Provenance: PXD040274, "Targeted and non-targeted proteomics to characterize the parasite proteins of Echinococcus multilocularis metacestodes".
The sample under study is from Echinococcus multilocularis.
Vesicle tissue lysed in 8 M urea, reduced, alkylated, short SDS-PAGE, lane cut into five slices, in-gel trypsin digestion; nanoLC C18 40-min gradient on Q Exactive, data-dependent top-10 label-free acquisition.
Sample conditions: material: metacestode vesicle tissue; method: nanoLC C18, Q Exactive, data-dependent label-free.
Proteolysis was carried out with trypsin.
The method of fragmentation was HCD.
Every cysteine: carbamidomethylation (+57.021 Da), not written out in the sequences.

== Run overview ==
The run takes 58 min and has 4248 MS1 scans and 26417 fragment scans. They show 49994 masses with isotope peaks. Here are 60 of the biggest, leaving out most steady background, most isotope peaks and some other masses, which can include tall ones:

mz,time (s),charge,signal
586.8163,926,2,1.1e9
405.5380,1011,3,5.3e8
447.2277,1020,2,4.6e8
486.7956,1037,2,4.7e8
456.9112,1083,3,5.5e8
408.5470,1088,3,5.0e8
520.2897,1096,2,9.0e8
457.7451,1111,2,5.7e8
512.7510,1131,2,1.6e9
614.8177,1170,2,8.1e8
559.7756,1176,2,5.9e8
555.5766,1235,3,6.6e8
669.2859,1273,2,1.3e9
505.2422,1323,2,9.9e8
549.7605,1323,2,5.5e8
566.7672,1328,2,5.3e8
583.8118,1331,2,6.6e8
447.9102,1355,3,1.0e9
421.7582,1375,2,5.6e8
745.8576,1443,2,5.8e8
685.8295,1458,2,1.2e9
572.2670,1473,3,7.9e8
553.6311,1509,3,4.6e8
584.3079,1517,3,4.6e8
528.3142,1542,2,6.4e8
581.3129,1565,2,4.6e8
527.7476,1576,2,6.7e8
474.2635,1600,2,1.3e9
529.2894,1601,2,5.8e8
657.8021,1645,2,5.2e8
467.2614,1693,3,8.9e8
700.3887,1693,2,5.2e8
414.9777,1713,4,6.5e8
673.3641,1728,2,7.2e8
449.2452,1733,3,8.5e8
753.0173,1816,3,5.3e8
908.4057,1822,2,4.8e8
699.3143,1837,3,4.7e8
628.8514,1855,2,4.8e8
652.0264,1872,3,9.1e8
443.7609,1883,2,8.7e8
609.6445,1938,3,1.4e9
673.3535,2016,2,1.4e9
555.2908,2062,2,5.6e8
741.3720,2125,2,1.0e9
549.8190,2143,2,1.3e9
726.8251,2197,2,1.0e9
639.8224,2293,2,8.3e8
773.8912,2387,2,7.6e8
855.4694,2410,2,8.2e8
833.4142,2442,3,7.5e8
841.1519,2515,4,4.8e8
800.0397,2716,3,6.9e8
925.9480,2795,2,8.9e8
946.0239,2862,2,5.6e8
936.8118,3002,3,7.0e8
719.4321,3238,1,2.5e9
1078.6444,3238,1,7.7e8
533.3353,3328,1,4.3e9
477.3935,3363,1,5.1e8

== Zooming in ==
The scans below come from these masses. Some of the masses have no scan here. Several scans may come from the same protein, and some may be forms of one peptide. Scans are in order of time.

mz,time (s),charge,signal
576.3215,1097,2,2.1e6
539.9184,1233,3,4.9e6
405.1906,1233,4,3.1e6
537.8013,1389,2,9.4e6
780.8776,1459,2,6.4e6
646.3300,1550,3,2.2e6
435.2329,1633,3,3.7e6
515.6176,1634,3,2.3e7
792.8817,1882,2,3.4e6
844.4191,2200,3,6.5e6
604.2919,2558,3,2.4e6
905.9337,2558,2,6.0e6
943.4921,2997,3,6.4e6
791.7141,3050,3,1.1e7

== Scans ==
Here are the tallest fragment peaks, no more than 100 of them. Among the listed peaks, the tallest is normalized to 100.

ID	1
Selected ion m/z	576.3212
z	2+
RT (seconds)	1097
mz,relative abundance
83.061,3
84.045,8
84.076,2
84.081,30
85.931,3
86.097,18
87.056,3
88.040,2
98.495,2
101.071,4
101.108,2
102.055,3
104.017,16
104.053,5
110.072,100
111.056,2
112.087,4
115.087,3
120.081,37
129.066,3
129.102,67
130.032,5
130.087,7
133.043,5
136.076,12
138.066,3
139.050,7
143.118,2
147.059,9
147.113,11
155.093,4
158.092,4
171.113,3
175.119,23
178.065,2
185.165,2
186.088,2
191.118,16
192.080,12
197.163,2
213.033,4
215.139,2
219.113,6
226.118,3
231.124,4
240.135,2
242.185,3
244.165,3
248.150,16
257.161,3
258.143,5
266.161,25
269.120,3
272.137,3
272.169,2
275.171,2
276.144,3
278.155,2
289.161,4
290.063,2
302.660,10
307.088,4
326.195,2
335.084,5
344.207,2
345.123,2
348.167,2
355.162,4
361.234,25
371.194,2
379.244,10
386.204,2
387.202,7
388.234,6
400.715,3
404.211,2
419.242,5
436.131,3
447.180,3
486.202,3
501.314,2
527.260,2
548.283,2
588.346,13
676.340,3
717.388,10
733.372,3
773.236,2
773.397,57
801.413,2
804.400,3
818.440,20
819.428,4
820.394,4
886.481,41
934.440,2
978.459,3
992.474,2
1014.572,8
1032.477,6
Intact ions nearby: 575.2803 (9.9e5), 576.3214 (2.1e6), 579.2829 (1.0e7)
Interpreted peaks:
| m/z | ion |
|---|---|
| 84.045 | Imm-E-18 |
| 84.081 | Imm-K-17 |
| 86.097 | Imm-L/I |
| 101.071 | Imm-Q |
| 101.108 | Imm-K |
| 102.055 | Imm-E |
| 104.053 | Imm-M |
| 110.072 | Imm-H |
| 112.087 | Imm-R-17 |
| 158.092 | y1-17 |
| 175.119 | y1 |
| 226.118 | PQ internal |
| 242.185 | KL internal |
| 248.150 | b2-18 |
| 266.161 | b2 |
| 355.162 | PQE internal |
| 361.234 | b3-18 |
| 379.244 | b3 |
| 387.202 | y6^2 |
| 419.242 | y3 |
| 486.202 | PQEM internal |
| 548.283 | y4 |
| 676.340 | y5 |
| 773.397 | y6 |
| 886.481 | y7 |
| 1014.572 | y8 |
Best candidate: HKLPQEMLR (almost certain)
Source protein: Serine:threonine protein kinase N2 (EmuJ_000109100, A0A087VYQ8)

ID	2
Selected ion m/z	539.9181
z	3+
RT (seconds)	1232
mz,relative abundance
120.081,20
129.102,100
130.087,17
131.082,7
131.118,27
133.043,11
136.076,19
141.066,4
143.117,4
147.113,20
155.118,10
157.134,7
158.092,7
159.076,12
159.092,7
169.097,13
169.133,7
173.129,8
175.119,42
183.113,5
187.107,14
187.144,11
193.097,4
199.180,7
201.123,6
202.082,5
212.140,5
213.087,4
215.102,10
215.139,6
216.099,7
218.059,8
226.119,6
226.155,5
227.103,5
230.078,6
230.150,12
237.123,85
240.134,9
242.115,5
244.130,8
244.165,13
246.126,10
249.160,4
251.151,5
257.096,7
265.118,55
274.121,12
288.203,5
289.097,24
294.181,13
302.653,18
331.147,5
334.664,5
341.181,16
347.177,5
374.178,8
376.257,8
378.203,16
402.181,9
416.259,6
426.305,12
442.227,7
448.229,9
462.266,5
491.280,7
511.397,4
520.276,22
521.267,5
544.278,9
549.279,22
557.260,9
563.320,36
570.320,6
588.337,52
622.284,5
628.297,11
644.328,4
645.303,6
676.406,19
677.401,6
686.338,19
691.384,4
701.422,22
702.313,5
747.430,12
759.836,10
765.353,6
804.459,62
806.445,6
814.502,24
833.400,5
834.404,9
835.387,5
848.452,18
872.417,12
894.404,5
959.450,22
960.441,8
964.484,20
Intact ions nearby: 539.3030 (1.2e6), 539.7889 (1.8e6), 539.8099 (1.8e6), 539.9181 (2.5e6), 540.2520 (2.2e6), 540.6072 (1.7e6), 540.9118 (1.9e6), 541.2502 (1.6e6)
Interpreted peaks:
| m/z | ion |
|---|---|
| 158.092 | y1-17 |
| 159.092 | Imm-W |
| 175.119 | y1 |
| 187.107 | a2 |
| 215.102 | b2 |
| 334.664 | y5-18^2 |
| 448.229 | y3 |
| 544.278 | y8^2 |
| 549.279 | y4 |
| 645.303 | y10^2 |
| 686.338 | y5 |
| 759.836 | y12^2 |
| 872.417 | y6 |
| 959.450 | y7 |
Best candidate: VDNSDKSWHTSWR (highly likely)
Source protein: Serine:threonine protein kinase N2 (EmuJ_000109100, A0A087VYQ8)
Likely co-fragmented peptide: TYLLPDKTK (2+, m/z 539.81): y1 147.113, b2 265.118, y3 376.257, b3 378.203, y4 491.280, b5 588.337, y6 701.422, y7 814.502

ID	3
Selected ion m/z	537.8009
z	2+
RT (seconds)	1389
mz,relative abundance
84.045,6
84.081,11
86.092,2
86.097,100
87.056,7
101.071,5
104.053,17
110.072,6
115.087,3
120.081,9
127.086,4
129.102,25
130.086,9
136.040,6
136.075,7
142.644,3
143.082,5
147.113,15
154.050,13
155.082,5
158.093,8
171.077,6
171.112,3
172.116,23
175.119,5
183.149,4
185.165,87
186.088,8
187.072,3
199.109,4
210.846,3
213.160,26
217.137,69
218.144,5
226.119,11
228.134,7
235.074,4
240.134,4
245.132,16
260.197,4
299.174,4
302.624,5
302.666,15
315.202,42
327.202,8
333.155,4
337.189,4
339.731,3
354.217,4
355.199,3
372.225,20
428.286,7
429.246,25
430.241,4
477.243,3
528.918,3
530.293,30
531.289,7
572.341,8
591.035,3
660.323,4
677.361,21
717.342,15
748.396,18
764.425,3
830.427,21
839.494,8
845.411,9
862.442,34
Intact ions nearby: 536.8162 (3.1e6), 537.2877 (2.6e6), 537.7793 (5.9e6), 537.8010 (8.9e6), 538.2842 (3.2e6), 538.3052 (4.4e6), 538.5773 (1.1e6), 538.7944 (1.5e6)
Interpreted peaks:
| m/z | ion |
|---|---|
| 84.045 | Imm-Q-17 |
| 84.081 | Imm-K-17 |
| 86.097 | Imm-L/I |
| 87.056 | Imm-N |
| 101.071 | Imm-Q |
| 120.081 | Imm-F |
| 127.086 | GP-28 internal |
| 129.102 | y1-18 |
| 130.086 | y1-17 |
| 147.113 | y1 |
| 155.082 | GP internal |
| 158.093 | NA-28 internal |
| 185.165 | a2 |
| 186.088 | NA internal |
| 213.160 | b2 |
| 226.119 | PQ internal |
| 228.134 | LN internal |
| 299.174 | LNA internal |
| 327.202 | b3 |
| 333.155 | NAF internal |
| 355.199 | y3-17 |
| 372.225 | y3 |
| 429.246 | y4 |
| 530.293 | y5 |
| 677.361 | y6 |
| 748.396 | y7 |
| 845.411 | y8-17 |
| 862.442 | y8 |
Best candidate: VLNAFTGPQK (almost certain)
Source protein: Serine:threonine protein kinase N2 (EmuJ_000109100, A0A087VYQ8)

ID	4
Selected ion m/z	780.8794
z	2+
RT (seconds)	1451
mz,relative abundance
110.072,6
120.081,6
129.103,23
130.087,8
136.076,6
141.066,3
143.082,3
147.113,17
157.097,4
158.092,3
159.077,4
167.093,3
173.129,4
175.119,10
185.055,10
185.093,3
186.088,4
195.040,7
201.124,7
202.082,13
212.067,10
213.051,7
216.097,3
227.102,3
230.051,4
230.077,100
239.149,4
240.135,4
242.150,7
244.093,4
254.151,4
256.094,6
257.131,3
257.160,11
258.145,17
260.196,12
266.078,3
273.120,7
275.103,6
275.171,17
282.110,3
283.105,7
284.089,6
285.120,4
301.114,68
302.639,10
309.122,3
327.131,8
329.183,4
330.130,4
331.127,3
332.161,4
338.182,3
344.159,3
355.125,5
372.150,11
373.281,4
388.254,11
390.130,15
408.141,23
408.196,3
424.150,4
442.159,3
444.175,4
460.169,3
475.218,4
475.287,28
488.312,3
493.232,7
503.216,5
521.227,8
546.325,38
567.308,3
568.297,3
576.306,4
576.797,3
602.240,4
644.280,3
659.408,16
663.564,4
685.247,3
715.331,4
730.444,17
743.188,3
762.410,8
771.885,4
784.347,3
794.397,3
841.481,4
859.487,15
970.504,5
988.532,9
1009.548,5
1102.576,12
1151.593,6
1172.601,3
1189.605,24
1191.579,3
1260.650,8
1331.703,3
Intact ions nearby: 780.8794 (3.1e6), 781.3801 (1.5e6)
Interpreted peaks:
| m/z | ion |
|---|---|
| 129.103 | y1-18 |
| 130.087 | y1-17 |
| 141.066 | AS-18 internal |
| 143.082 | AA internal |
| 147.113 | y1 |
| 158.092 | NA-28 internal |
| 159.077 | AS internal |
| 173.129 | SI-28 internal |
| 186.088 | NA internal |
| 201.124 | SI internal |
| 202.082 | a2 |
| 212.067 | b2-18 |
| 213.051 | b2-17 |
| 216.097 | NE-28 internal |
| 230.077 | b2 |
| 242.150 | IQ internal |
| 244.093 | NE internal |
| 257.160 | y2-18 |
| 258.145 | y2-17 |
| 273.120 | a3 |
| 275.171 | y2 |
| 283.105 | b3-18 |
| 284.089 | b3-17 |
| 301.114 | b3 |
| 329.183 | SIQ internal |
| 330.130 | EEA internal |
| 331.127 | SNE internal |
| 344.159 | a4 |
| 355.125 | b4-17 |
| 372.150 | b4 |
| 388.254 | y3 |
| 442.159 | b5-17 |
| 444.175 | NEEA internal |
| 460.169 | SNEE internal |
| 475.287 | y4 |
| 546.325 | y5 |
| 659.408 | y6 |
| 685.247 | b7-17 |
| 730.444 | y7 |
| 841.481 | y8-18 |
| 859.487 | y8 |
| 988.532 | y9 |
| 1102.576 | y10 |
| 1189.605 | y11 |
| 1260.650 | y12 |
Best candidate: DNAASNEEAIASIQK (almost certain)
Source protein: Serine:threonine protein kinase N2 (EmuJ_000109100, A0A087VYQ8)

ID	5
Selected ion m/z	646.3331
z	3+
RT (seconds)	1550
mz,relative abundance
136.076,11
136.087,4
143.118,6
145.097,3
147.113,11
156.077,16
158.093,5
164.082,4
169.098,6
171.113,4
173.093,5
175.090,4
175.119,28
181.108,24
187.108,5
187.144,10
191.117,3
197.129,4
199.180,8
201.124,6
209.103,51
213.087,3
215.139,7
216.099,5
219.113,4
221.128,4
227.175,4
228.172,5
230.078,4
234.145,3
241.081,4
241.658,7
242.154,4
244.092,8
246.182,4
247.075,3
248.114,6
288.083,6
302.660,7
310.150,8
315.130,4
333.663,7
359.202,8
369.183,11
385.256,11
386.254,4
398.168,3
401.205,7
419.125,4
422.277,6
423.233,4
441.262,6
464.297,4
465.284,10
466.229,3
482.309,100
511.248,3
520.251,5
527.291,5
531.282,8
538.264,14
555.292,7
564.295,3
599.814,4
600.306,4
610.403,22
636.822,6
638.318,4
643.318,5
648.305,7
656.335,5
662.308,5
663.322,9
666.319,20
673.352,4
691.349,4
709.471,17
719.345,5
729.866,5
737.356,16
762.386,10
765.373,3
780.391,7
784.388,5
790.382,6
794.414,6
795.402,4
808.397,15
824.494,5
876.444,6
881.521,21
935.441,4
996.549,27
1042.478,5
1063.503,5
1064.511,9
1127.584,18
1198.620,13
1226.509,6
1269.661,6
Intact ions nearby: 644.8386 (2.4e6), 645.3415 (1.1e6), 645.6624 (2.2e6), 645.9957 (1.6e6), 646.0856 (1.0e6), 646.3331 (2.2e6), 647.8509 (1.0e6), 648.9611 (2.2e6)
Interpreted peaks:
| m/z | ion |
|---|---|
| 145.097 | AT-28 internal |
| 158.093 | y1-17 |
| 173.093 | AT internal |
| 175.119 | y1 |
| 181.108 | a2 |
| 187.144 | TL-28 internal |
| 197.129 | TL-18 internal |
| 209.103 | b2 |
| 215.139 | TL internal |
| 216.099 | DQ-28 internal |
| 228.172 | VK internal |
| 241.658 | y4^2 |
| 244.092 | DQ internal |
| 247.075 | MD internal |
| 288.083 | DGD internal |
| 310.150 | b3 |
| 315.130 | DQA internal |
| 333.663 | b6^2 |
| 369.183 | b7^2 |
| 385.256 | y3 |
| 401.205 | ATLD internal |
| 419.125 | MDGD internal |
| 422.277 | VKPP internal |
| 423.233 | b4 |
| 441.262 | y8^2 |
| 464.297 | y4-18 |
| 465.284 | y4-17 |
| 482.309 | y4 |
| 520.251 | b5-18 |
| 538.264 | b5 |
| 555.292 | y10-18^2 |
| 564.295 | y10^2 |
| 599.814 | y11^2 |
| 610.403 | y5 |
| 648.305 | b6-18 |
| 666.319 | b6 |
| 709.471 | y6 |
| 719.345 | b7-18 |
| 737.356 | b7 |
| 790.382 | b8-18 |
| 808.397 | b8 |
| 824.494 | y7 |
| 881.521 | y8 |
| 996.549 | y9 |
| 1127.584 | y10 |
| 1198.620 | y11 |
| 1226.509 | b12 |
| 1269.661 | y12 |
Best candidate: HATLDQAAMDGDVKPPLR picked at isotope +2 (almost certain)
Source protein: Serine:threonine protein kinase N2 (EmuJ_000109100, A0A087VYQ8)

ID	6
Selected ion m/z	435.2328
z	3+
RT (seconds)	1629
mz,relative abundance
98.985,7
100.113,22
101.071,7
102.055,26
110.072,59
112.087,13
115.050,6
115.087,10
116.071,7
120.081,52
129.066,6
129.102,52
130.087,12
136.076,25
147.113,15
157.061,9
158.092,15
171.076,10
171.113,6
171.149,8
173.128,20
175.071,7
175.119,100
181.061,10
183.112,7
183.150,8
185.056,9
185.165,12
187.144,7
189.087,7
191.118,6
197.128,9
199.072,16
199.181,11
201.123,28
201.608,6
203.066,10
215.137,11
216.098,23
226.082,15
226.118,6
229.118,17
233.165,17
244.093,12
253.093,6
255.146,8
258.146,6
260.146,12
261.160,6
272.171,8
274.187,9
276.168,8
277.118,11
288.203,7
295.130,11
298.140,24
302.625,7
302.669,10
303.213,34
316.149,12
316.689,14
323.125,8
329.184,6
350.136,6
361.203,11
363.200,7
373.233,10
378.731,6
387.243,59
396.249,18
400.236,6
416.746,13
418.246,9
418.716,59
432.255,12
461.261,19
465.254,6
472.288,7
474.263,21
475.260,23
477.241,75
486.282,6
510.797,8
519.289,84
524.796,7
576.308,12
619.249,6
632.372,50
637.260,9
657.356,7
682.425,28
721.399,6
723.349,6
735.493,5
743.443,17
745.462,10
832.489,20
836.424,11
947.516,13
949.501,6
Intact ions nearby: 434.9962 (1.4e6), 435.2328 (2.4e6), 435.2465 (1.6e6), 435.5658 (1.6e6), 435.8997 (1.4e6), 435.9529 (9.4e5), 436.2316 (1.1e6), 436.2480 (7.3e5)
Interpreted peaks:
| m/z | ion |
|---|---|
| 102.055 | Imm-E |
| 112.087 | Imm-R-17 |
| 158.092 | y1-17 |
| 175.119 | y1 |
| 216.098 | a2 |
| 226.082 | b2-18 |
| 244.093 | b2 |
| 260.146 | y4^2 |
| 298.140 | IDS-18 internal |
| 303.213 | y2 |
| 316.149 | IDS internal |
| 316.689 | y5^2 |
| 329.184 | a3 |
| 373.233 | y6^2 |
| 416.746 | y7^2 |
| 432.255 | y3 |
| 465.254 | y8-18^2 |
| 474.263 | y8^2 |
| 519.289 | y4 |
| 632.372 | y5 |
| 745.462 | y6 |
| 832.489 | y7 |
| 947.516 | y8 |
Best candidate: NEIDSLISEKR (almost certain)
Source protein: Serine:threonine protein kinase N2 (EmuJ_000109100, A0A087VYQ8)
Likely co-fragmented peptide: LDKGAVHDIVLVGGSTR (4+, m/z 435.00): b2 229.118, y2 276.168, y3 363.200, y5 477.241, y6 576.308, b7 721.399, b8 836.424

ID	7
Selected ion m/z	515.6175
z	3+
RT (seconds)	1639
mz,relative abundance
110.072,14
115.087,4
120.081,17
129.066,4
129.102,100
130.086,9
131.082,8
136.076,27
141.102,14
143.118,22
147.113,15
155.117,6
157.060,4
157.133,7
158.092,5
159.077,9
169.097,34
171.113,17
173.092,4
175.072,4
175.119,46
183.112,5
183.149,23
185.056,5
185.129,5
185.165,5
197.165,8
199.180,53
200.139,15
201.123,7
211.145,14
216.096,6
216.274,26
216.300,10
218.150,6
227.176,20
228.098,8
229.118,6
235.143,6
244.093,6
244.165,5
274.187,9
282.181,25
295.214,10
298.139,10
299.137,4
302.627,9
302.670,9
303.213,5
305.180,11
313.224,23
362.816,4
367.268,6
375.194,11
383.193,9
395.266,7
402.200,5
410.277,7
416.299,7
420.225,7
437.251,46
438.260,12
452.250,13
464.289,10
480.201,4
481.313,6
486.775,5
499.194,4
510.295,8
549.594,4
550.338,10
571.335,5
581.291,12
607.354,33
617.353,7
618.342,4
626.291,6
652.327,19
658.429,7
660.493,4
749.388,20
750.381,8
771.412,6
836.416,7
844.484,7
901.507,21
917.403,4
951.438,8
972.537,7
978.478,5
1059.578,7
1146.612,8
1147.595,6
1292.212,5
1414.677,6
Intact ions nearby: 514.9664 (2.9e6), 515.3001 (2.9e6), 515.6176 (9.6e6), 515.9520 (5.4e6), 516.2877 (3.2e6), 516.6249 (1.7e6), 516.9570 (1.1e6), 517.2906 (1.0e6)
Interpreted peaks:
| m/z | ion |
|---|---|
| 120.081 | Imm-F |
| 129.102 | y1-18 |
| 130.086 | y1-17 |
| 147.113 | y1 |
| 183.112 | b2-17 |
| 200.139 | b2 |
| 201.123 | y2-17 |
| 218.150 | y2 |
| 305.180 | y3 |
| 375.194 | y7^2 |
| 452.250 | y4 |
| 464.289 | b5-17 |
| 481.313 | b5 |
| 581.291 | y5 |
| 652.327 | y6 |
| 749.388 | y7 |
| 836.416 | y8 |
| 951.438 | y9 |
Best candidate: AKPALIDSPAEFSAK (almost certain)
Source protein: Serine:threonine protein kinase N2 (EmuJ_000109100, A0A087VYQ8)

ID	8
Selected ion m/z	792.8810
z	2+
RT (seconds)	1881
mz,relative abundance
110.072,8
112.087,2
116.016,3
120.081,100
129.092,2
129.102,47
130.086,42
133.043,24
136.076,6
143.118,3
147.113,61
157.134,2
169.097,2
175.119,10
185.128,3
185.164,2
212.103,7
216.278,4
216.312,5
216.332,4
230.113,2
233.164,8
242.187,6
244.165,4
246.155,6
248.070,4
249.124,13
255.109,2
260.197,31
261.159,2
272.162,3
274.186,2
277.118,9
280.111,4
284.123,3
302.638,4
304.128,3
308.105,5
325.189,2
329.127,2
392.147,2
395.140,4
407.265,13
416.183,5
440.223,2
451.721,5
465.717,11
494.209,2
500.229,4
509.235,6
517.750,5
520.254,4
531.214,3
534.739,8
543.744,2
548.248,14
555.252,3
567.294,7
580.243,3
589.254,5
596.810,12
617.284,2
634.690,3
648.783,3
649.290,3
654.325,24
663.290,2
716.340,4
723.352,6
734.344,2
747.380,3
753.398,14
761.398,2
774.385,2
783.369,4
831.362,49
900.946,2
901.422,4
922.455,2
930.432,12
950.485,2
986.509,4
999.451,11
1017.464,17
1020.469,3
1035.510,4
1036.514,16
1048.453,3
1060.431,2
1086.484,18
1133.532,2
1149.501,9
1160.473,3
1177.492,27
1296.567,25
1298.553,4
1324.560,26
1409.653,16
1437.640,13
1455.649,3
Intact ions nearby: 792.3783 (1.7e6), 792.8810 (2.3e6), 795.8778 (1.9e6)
Interpreted peaks:
| m/z | ion |
|---|---|
| 112.087 | Imm-R-17 |
| 120.081 | Imm-F |
| 129.102 | y1-18 |
| 130.086 | y1-17 |
| 133.043 | Imm-C(cam) |
| 147.113 | y1 |
| 169.097 | PA internal |
| 233.164 | FL-28 internal |
| 242.187 | y2-18 |
| 248.070 | SC internal |
| 249.124 | a2 |
| 260.197 | y2 |
| 261.159 | FL internal |
| 277.118 | b2 |
| 280.111 | CF-28 internal |
| 284.123 | PAD internal |
| 308.105 | CF internal |
| 392.147 | b3 |
| 395.140 | SCF internal |
| 407.265 | y3 |
| 416.183 | b7^2 |
| 440.223 | DRPA internal |
| 465.717 | b8^2 |
| 494.209 | VSCF internal |
| 500.229 | b9-18^2 |
| 509.235 | b9^2 |
| 520.254 | a4 |
| 531.214 | b4-17 |
| 548.248 | b4 |
| 567.294 | y4 |
| 580.243 | b10-18^2 |
| 589.254 | b10^2 |
| 596.810 | y10^2 |
| 654.325 | y5 |
| 716.340 | b6 |
| 753.398 | y6 |
| 783.369 | precursor-18^2 |
| 831.362 | b7 |
| 930.432 | b8 |
| 999.451 | b9-18 |
| 1017.464 | b9 |
| 1036.514 | y9 |
| 1149.501 | a10 |
| 1160.473 | b10-17 |
| 1177.492 | b10 |
| 1296.567 | a11 |
| 1324.560 | b11 |
| 1409.653 | a12 |
| 1437.640 | b12 |
Best candidate: FEDRPADVSCFLK picked at isotope +1 (almost certain)
Source protein: Serine:threonine protein kinase N2 (EmuJ_000109100, A0A087VYQ8)

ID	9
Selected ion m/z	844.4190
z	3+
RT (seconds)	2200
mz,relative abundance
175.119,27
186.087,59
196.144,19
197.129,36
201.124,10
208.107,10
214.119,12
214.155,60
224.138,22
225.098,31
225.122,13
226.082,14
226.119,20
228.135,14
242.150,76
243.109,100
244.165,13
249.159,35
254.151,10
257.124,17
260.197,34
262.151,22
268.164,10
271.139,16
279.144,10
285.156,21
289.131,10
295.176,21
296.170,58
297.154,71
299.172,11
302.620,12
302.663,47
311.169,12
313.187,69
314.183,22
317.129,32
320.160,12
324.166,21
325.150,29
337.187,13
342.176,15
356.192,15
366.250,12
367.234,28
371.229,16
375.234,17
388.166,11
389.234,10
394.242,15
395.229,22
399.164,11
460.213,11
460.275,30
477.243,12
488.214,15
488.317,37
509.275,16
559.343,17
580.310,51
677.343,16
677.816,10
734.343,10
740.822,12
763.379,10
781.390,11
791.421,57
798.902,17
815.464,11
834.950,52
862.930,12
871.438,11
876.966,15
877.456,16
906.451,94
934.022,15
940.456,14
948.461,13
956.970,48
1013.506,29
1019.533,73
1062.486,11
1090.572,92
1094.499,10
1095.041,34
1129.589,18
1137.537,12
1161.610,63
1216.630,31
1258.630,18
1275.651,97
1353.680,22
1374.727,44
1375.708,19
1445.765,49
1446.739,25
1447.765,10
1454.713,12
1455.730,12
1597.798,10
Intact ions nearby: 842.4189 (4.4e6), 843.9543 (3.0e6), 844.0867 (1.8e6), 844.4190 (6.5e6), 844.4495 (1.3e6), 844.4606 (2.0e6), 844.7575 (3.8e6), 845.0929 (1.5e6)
Interpreted peaks:
| m/z | ion |
|---|---|
| 186.087 | b2 |
| 225.098 | b3-18 |
| 226.082 | b3-17 |
| 228.135 | GVA internal |
| 242.150 | VAA internal |
| 243.109 | b3 |
| 260.197 | y2 |
| 271.139 | NGV internal |
| 299.172 | QVA internal |
| 314.183 | a4 |
| 317.129 | CGV internal |
| 320.160 | GVY internal |
| 324.166 | b4-18 |
| 325.150 | b4-17 |
| 342.176 | b4 |
| 356.192 | QQV internal |
| 371.229 | y3-18 |
| 388.166 | CGVA internal |
| 389.234 | y3 |
| 460.275 | y4 |
| 488.214 | b5-17 |
| 559.343 | y5 |
| 677.343 | y11^2 |
| 763.379 | y13^2 |
| 798.902 | y14^2 |
| 815.464 | y7 |
| 876.966 | y16^2 |
| 948.461 | y17-17^2 |
| 956.970 | y17^2 |
| 1013.506 | y18^2 |
| 1095.041 | y19^2 |
| 1129.589 | y9 |
| 1216.630 | y10 |
| 1353.680 | y11 |
| 1454.713 | y12 |
Best candidate: ANGVYICGVAATHSWQQQVAELK picked at isotope +1 (almost certain)
Source protein: Serine:threonine protein kinase N2 (EmuJ_000109100, A0A087VYQ8)

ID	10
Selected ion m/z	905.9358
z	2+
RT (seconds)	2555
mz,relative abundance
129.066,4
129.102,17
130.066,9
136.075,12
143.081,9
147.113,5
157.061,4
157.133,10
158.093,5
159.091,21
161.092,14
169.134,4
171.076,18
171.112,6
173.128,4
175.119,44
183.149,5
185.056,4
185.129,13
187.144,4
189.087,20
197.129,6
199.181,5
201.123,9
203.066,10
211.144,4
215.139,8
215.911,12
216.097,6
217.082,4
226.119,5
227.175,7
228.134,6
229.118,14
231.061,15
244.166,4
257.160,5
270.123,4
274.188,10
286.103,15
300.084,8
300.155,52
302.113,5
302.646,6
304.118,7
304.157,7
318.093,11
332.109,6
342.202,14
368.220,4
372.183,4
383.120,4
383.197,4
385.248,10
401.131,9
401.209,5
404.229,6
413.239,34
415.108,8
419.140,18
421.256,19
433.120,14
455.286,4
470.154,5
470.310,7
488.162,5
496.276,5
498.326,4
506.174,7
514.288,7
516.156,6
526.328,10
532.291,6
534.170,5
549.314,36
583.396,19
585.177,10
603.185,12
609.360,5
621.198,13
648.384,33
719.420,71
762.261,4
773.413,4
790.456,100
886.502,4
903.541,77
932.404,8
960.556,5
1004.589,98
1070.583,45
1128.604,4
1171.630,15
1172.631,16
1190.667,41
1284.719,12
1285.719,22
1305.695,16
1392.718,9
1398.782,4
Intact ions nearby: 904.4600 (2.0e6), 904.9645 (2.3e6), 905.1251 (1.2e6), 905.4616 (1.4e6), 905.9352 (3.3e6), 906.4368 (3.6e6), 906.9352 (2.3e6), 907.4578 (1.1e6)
Interpreted peaks:
| m/z | ion |
|---|---|
| 143.081 | AA internal |
| 157.133 | LA-28 internal |
| 158.093 | y1-17 |
| 159.091 | Imm-W |
| 161.092 | a2 |
| 171.076 | b2-18 |
| 171.112 | AV internal |
| 175.119 | y1 |
| 185.056 | DS-18 internal |
| 185.129 | LA internal |
| 187.144 | TL-28 internal |
| 189.087 | b2 |
| 197.129 | TL-18 internal |
| 203.066 | DS internal |
| 215.139 | TL internal |
| 217.082 | TD internal |
| 228.134 | VQ internal |
| 231.061 | DD internal |
| 257.160 | y2-17 |
| 274.188 | y2 |
| 286.103 | b3-18 |
| 300.084 | DDS-18 internal |
| 302.113 | DW internal |
| 318.093 | DDS internal |
| 332.109 | TDD internal |
| 401.131 | b4-18 |
| 404.229 | y3-17 |
| 419.140 | b4 |
| 421.256 | y3 |
| 433.120 | DDSD internal |
| 488.162 | b5-18 |
| 506.174 | b5 |
| 532.291 | y4-17 |
| 549.314 | y4 |
| 603.185 | b6-18 |
| 621.198 | b6 |
| 648.384 | y5 |
| 719.420 | y6 |
| 790.456 | y7 |
| 903.541 | y8 |
| 1004.589 | y9 |
| 1190.667 | y10 |
| 1305.695 | y11 |
| 1392.718 | y12 |
Best candidate: STDDSDWTLAAVQFVR (almost certain)
Source protein: Serine:threonine protein kinase N2 (EmuJ_000109100, A0A087VYQ8)

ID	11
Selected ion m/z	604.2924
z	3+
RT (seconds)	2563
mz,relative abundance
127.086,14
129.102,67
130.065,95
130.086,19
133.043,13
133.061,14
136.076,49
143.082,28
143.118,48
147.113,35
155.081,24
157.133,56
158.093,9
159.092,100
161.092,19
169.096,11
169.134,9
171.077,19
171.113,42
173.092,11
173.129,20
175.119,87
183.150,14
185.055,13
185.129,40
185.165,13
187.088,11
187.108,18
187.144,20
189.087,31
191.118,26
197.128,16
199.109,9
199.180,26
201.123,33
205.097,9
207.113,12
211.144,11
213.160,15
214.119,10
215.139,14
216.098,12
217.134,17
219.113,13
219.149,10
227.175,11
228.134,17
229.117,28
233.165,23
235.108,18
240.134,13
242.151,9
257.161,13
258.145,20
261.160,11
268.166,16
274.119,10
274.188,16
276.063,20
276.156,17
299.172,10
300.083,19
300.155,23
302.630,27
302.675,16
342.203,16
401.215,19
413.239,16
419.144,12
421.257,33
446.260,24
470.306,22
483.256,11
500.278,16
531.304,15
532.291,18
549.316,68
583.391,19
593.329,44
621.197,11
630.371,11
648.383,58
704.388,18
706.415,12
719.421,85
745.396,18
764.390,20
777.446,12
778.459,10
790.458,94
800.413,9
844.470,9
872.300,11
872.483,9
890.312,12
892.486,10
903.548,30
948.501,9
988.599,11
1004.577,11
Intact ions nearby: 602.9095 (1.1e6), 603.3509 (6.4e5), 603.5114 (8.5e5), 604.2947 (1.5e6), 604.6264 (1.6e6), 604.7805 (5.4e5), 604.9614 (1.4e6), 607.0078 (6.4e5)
The same neutral mass as scan 10, at another charge and at about the same time. Shared peaks include that scan's y1, y2, y3, y4, y5, y6, y7 and y8.
Interpreted peaks:
| m/z | ion |
|---|---|
| 158.093 | y1-17 |
| 159.092 | Imm-W |
| 161.092 | a2 |
| 171.077 | b2-18 |
| 175.119 | y1 |
| 189.087 | b2 |
| 242.151 | AAV internal |
| 257.161 | y2-17 |
| 274.188 | y2 |
| 299.172 | AVQ internal |
| 419.144 | b4 |
| 421.257 | y3 |
| 531.304 | y4-18 |
| 532.291 | y4-17 |
| 549.316 | y4 |
| 621.197 | b6 |
| 648.383 | y5 |
| 719.421 | y6 |
| 790.458 | y7 |
| 890.312 | b8-18 |
| 903.548 | y8 |
Best candidate: STDDSDWTLAAVQFVR (almost certain)
Source protein: Serine:threonine protein kinase N2 (EmuJ_000109100, A0A087VYQ8)

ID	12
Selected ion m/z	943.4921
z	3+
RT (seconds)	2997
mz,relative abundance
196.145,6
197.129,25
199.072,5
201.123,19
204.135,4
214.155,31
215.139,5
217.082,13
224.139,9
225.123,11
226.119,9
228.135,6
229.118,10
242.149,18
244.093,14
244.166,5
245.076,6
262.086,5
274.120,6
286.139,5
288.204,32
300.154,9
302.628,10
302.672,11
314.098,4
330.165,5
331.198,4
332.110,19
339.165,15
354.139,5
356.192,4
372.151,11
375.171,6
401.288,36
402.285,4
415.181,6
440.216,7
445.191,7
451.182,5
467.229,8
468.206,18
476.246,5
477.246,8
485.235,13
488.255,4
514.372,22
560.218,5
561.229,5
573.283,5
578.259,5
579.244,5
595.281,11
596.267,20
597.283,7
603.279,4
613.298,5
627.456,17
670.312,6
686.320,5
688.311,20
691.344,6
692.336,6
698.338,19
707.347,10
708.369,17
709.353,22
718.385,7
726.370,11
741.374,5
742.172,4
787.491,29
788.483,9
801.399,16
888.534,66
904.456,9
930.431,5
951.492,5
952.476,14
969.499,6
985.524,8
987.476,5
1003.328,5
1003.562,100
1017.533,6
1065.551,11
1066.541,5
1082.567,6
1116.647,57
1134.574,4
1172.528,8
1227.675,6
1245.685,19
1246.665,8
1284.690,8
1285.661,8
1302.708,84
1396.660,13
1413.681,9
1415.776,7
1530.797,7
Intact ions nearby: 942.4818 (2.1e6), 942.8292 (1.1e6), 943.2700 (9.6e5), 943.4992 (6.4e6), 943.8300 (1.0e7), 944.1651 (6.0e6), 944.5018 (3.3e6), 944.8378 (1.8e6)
Interpreted peaks:
| m/z | ion |
|---|---|
| 199.072 | SE-18 internal |
| 201.123 | LS internal |
| 214.155 | a2 |
| 217.082 | SE internal |
| 224.139 | b2-18 |
| 225.123 | b2-17 |
| 228.135 | LN internal |
| 229.118 | DL internal |
| 242.149 | b2 |
| 244.093 | NE internal |
| 245.076 | ED internal |
| 262.086 | TC internal |
| 274.120 | CL internal |
| 286.139 | DIG internal |
| 288.204 | y2 |
| 300.154 | IGE internal |
| 314.098 | SED-18 internal |
| 330.165 | LSE internal |
| 332.110 | SED internal |
| 339.165 | b3-17 |
| 354.139 | NEQ-18 internal |
| 356.192 | b3 |
| 372.151 | NEQ internal |
| 375.171 | TCL internal |
| 401.288 | y3 |
| 415.181 | EDIG internal |
| 445.191 | DLSE internal |
| 467.229 | b4-18 |
| 468.206 | b4-17 |
| 476.246 | b8-18^2 |
| 485.235 | b4 |
| 488.255 | TCLL internal |
| 514.372 | y4 |
| 595.281 | b5-18 |
| 596.267 | b5-17 |
| 613.298 | b5 |
| 627.456 | y5 |
| 698.338 | b12-18^2 |
| 707.347 | b12^2 |
| 708.369 | b6-18 |
| 709.353 | b6-17 |
| 726.370 | b6 |
| 787.491 | y6 |
| 888.534 | y7 |
| 904.456 | b16-18^2 |
| 951.492 | b8-18 |
| 952.476 | b8-17 |
| 969.499 | b8 |
| 1003.562 | y8 |
| 1065.551 | b9-17 |
| 1082.567 | b9 |
| 1116.647 | y9 |
| 1227.675 | y10-18 |
| 1245.685 | y10 |
| 1284.690 | y11-18 |
| 1285.661 | y11-17 |
| 1302.708 | y11 |
| 1396.660 | b12-17 |
| 1413.681 | b12 |
| 1415.776 | y12 |
| 1530.797 | y13 |
Best candidate: QLNEQIKDLSEDIGELDTCLLILR (almost certain)
Source protein: Serine:threonine protein kinase N2 (EmuJ_000109100, A0A087VYQ8)

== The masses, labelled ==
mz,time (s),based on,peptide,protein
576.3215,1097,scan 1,HKLPQEMLR,Serine:threonine protein kinase N2 (A0A087VYQ8)
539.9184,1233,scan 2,VDNSDKSWHTSWR,Serine:threonine protein kinase N2 (A0A087VYQ8)
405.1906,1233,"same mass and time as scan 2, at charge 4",VDNSDKSWHTSWR,Serine:threonine protein kinase N2 (A0A087VYQ8)
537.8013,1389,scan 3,VLNAFTGPQK,Serine:threonine protein kinase N2 (A0A087VYQ8)
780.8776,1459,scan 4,DNAASNEEAIASIQK,Serine:threonine protein kinase N2 (A0A087VYQ8)
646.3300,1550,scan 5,HATLDQAAMDGDVKPPLR picked at isotope +2,Serine:threonine protein kinase N2 (A0A087VYQ8)
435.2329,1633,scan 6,NEIDSLISEKR,Serine:threonine protein kinase N2 (A0A087VYQ8)
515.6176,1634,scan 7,AKPALIDSPAEFSAK,Serine:threonine protein kinase N2 (A0A087VYQ8)
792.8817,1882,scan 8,FEDRPADVSCFLK picked at isotope +1,Serine:threonine protein kinase N2 (A0A087VYQ8)
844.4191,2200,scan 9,ANGVYICGVAATHSWQQQVAELK picked at isotope +1,Serine:threonine protein kinase N2 (A0A087VYQ8)
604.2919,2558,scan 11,STDDSDWTLAAVQFVR,Serine:threonine protein kinase N2 (A0A087VYQ8)
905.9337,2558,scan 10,STDDSDWTLAAVQFVR,Serine:threonine protein kinase N2 (A0A087VYQ8)
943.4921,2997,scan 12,QLNEQIKDLSEDIGELDTCLLILR,Serine:threonine protein kinase N2 (A0A087VYQ8)
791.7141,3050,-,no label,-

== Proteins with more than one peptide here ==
- Scans 1, 2, 3, 4, 5, 6, 7, 8, 9, 10, 11 and 12: 11 peptides of Serine:threonine protein kinase N2 (EmuJ_000109100, A0A087VYQ8). These scans cover residues 26-58, 62-76, 166-188, 204-213, 348-388, 442-457, 729-746 and 816-826 of its 1104 residues.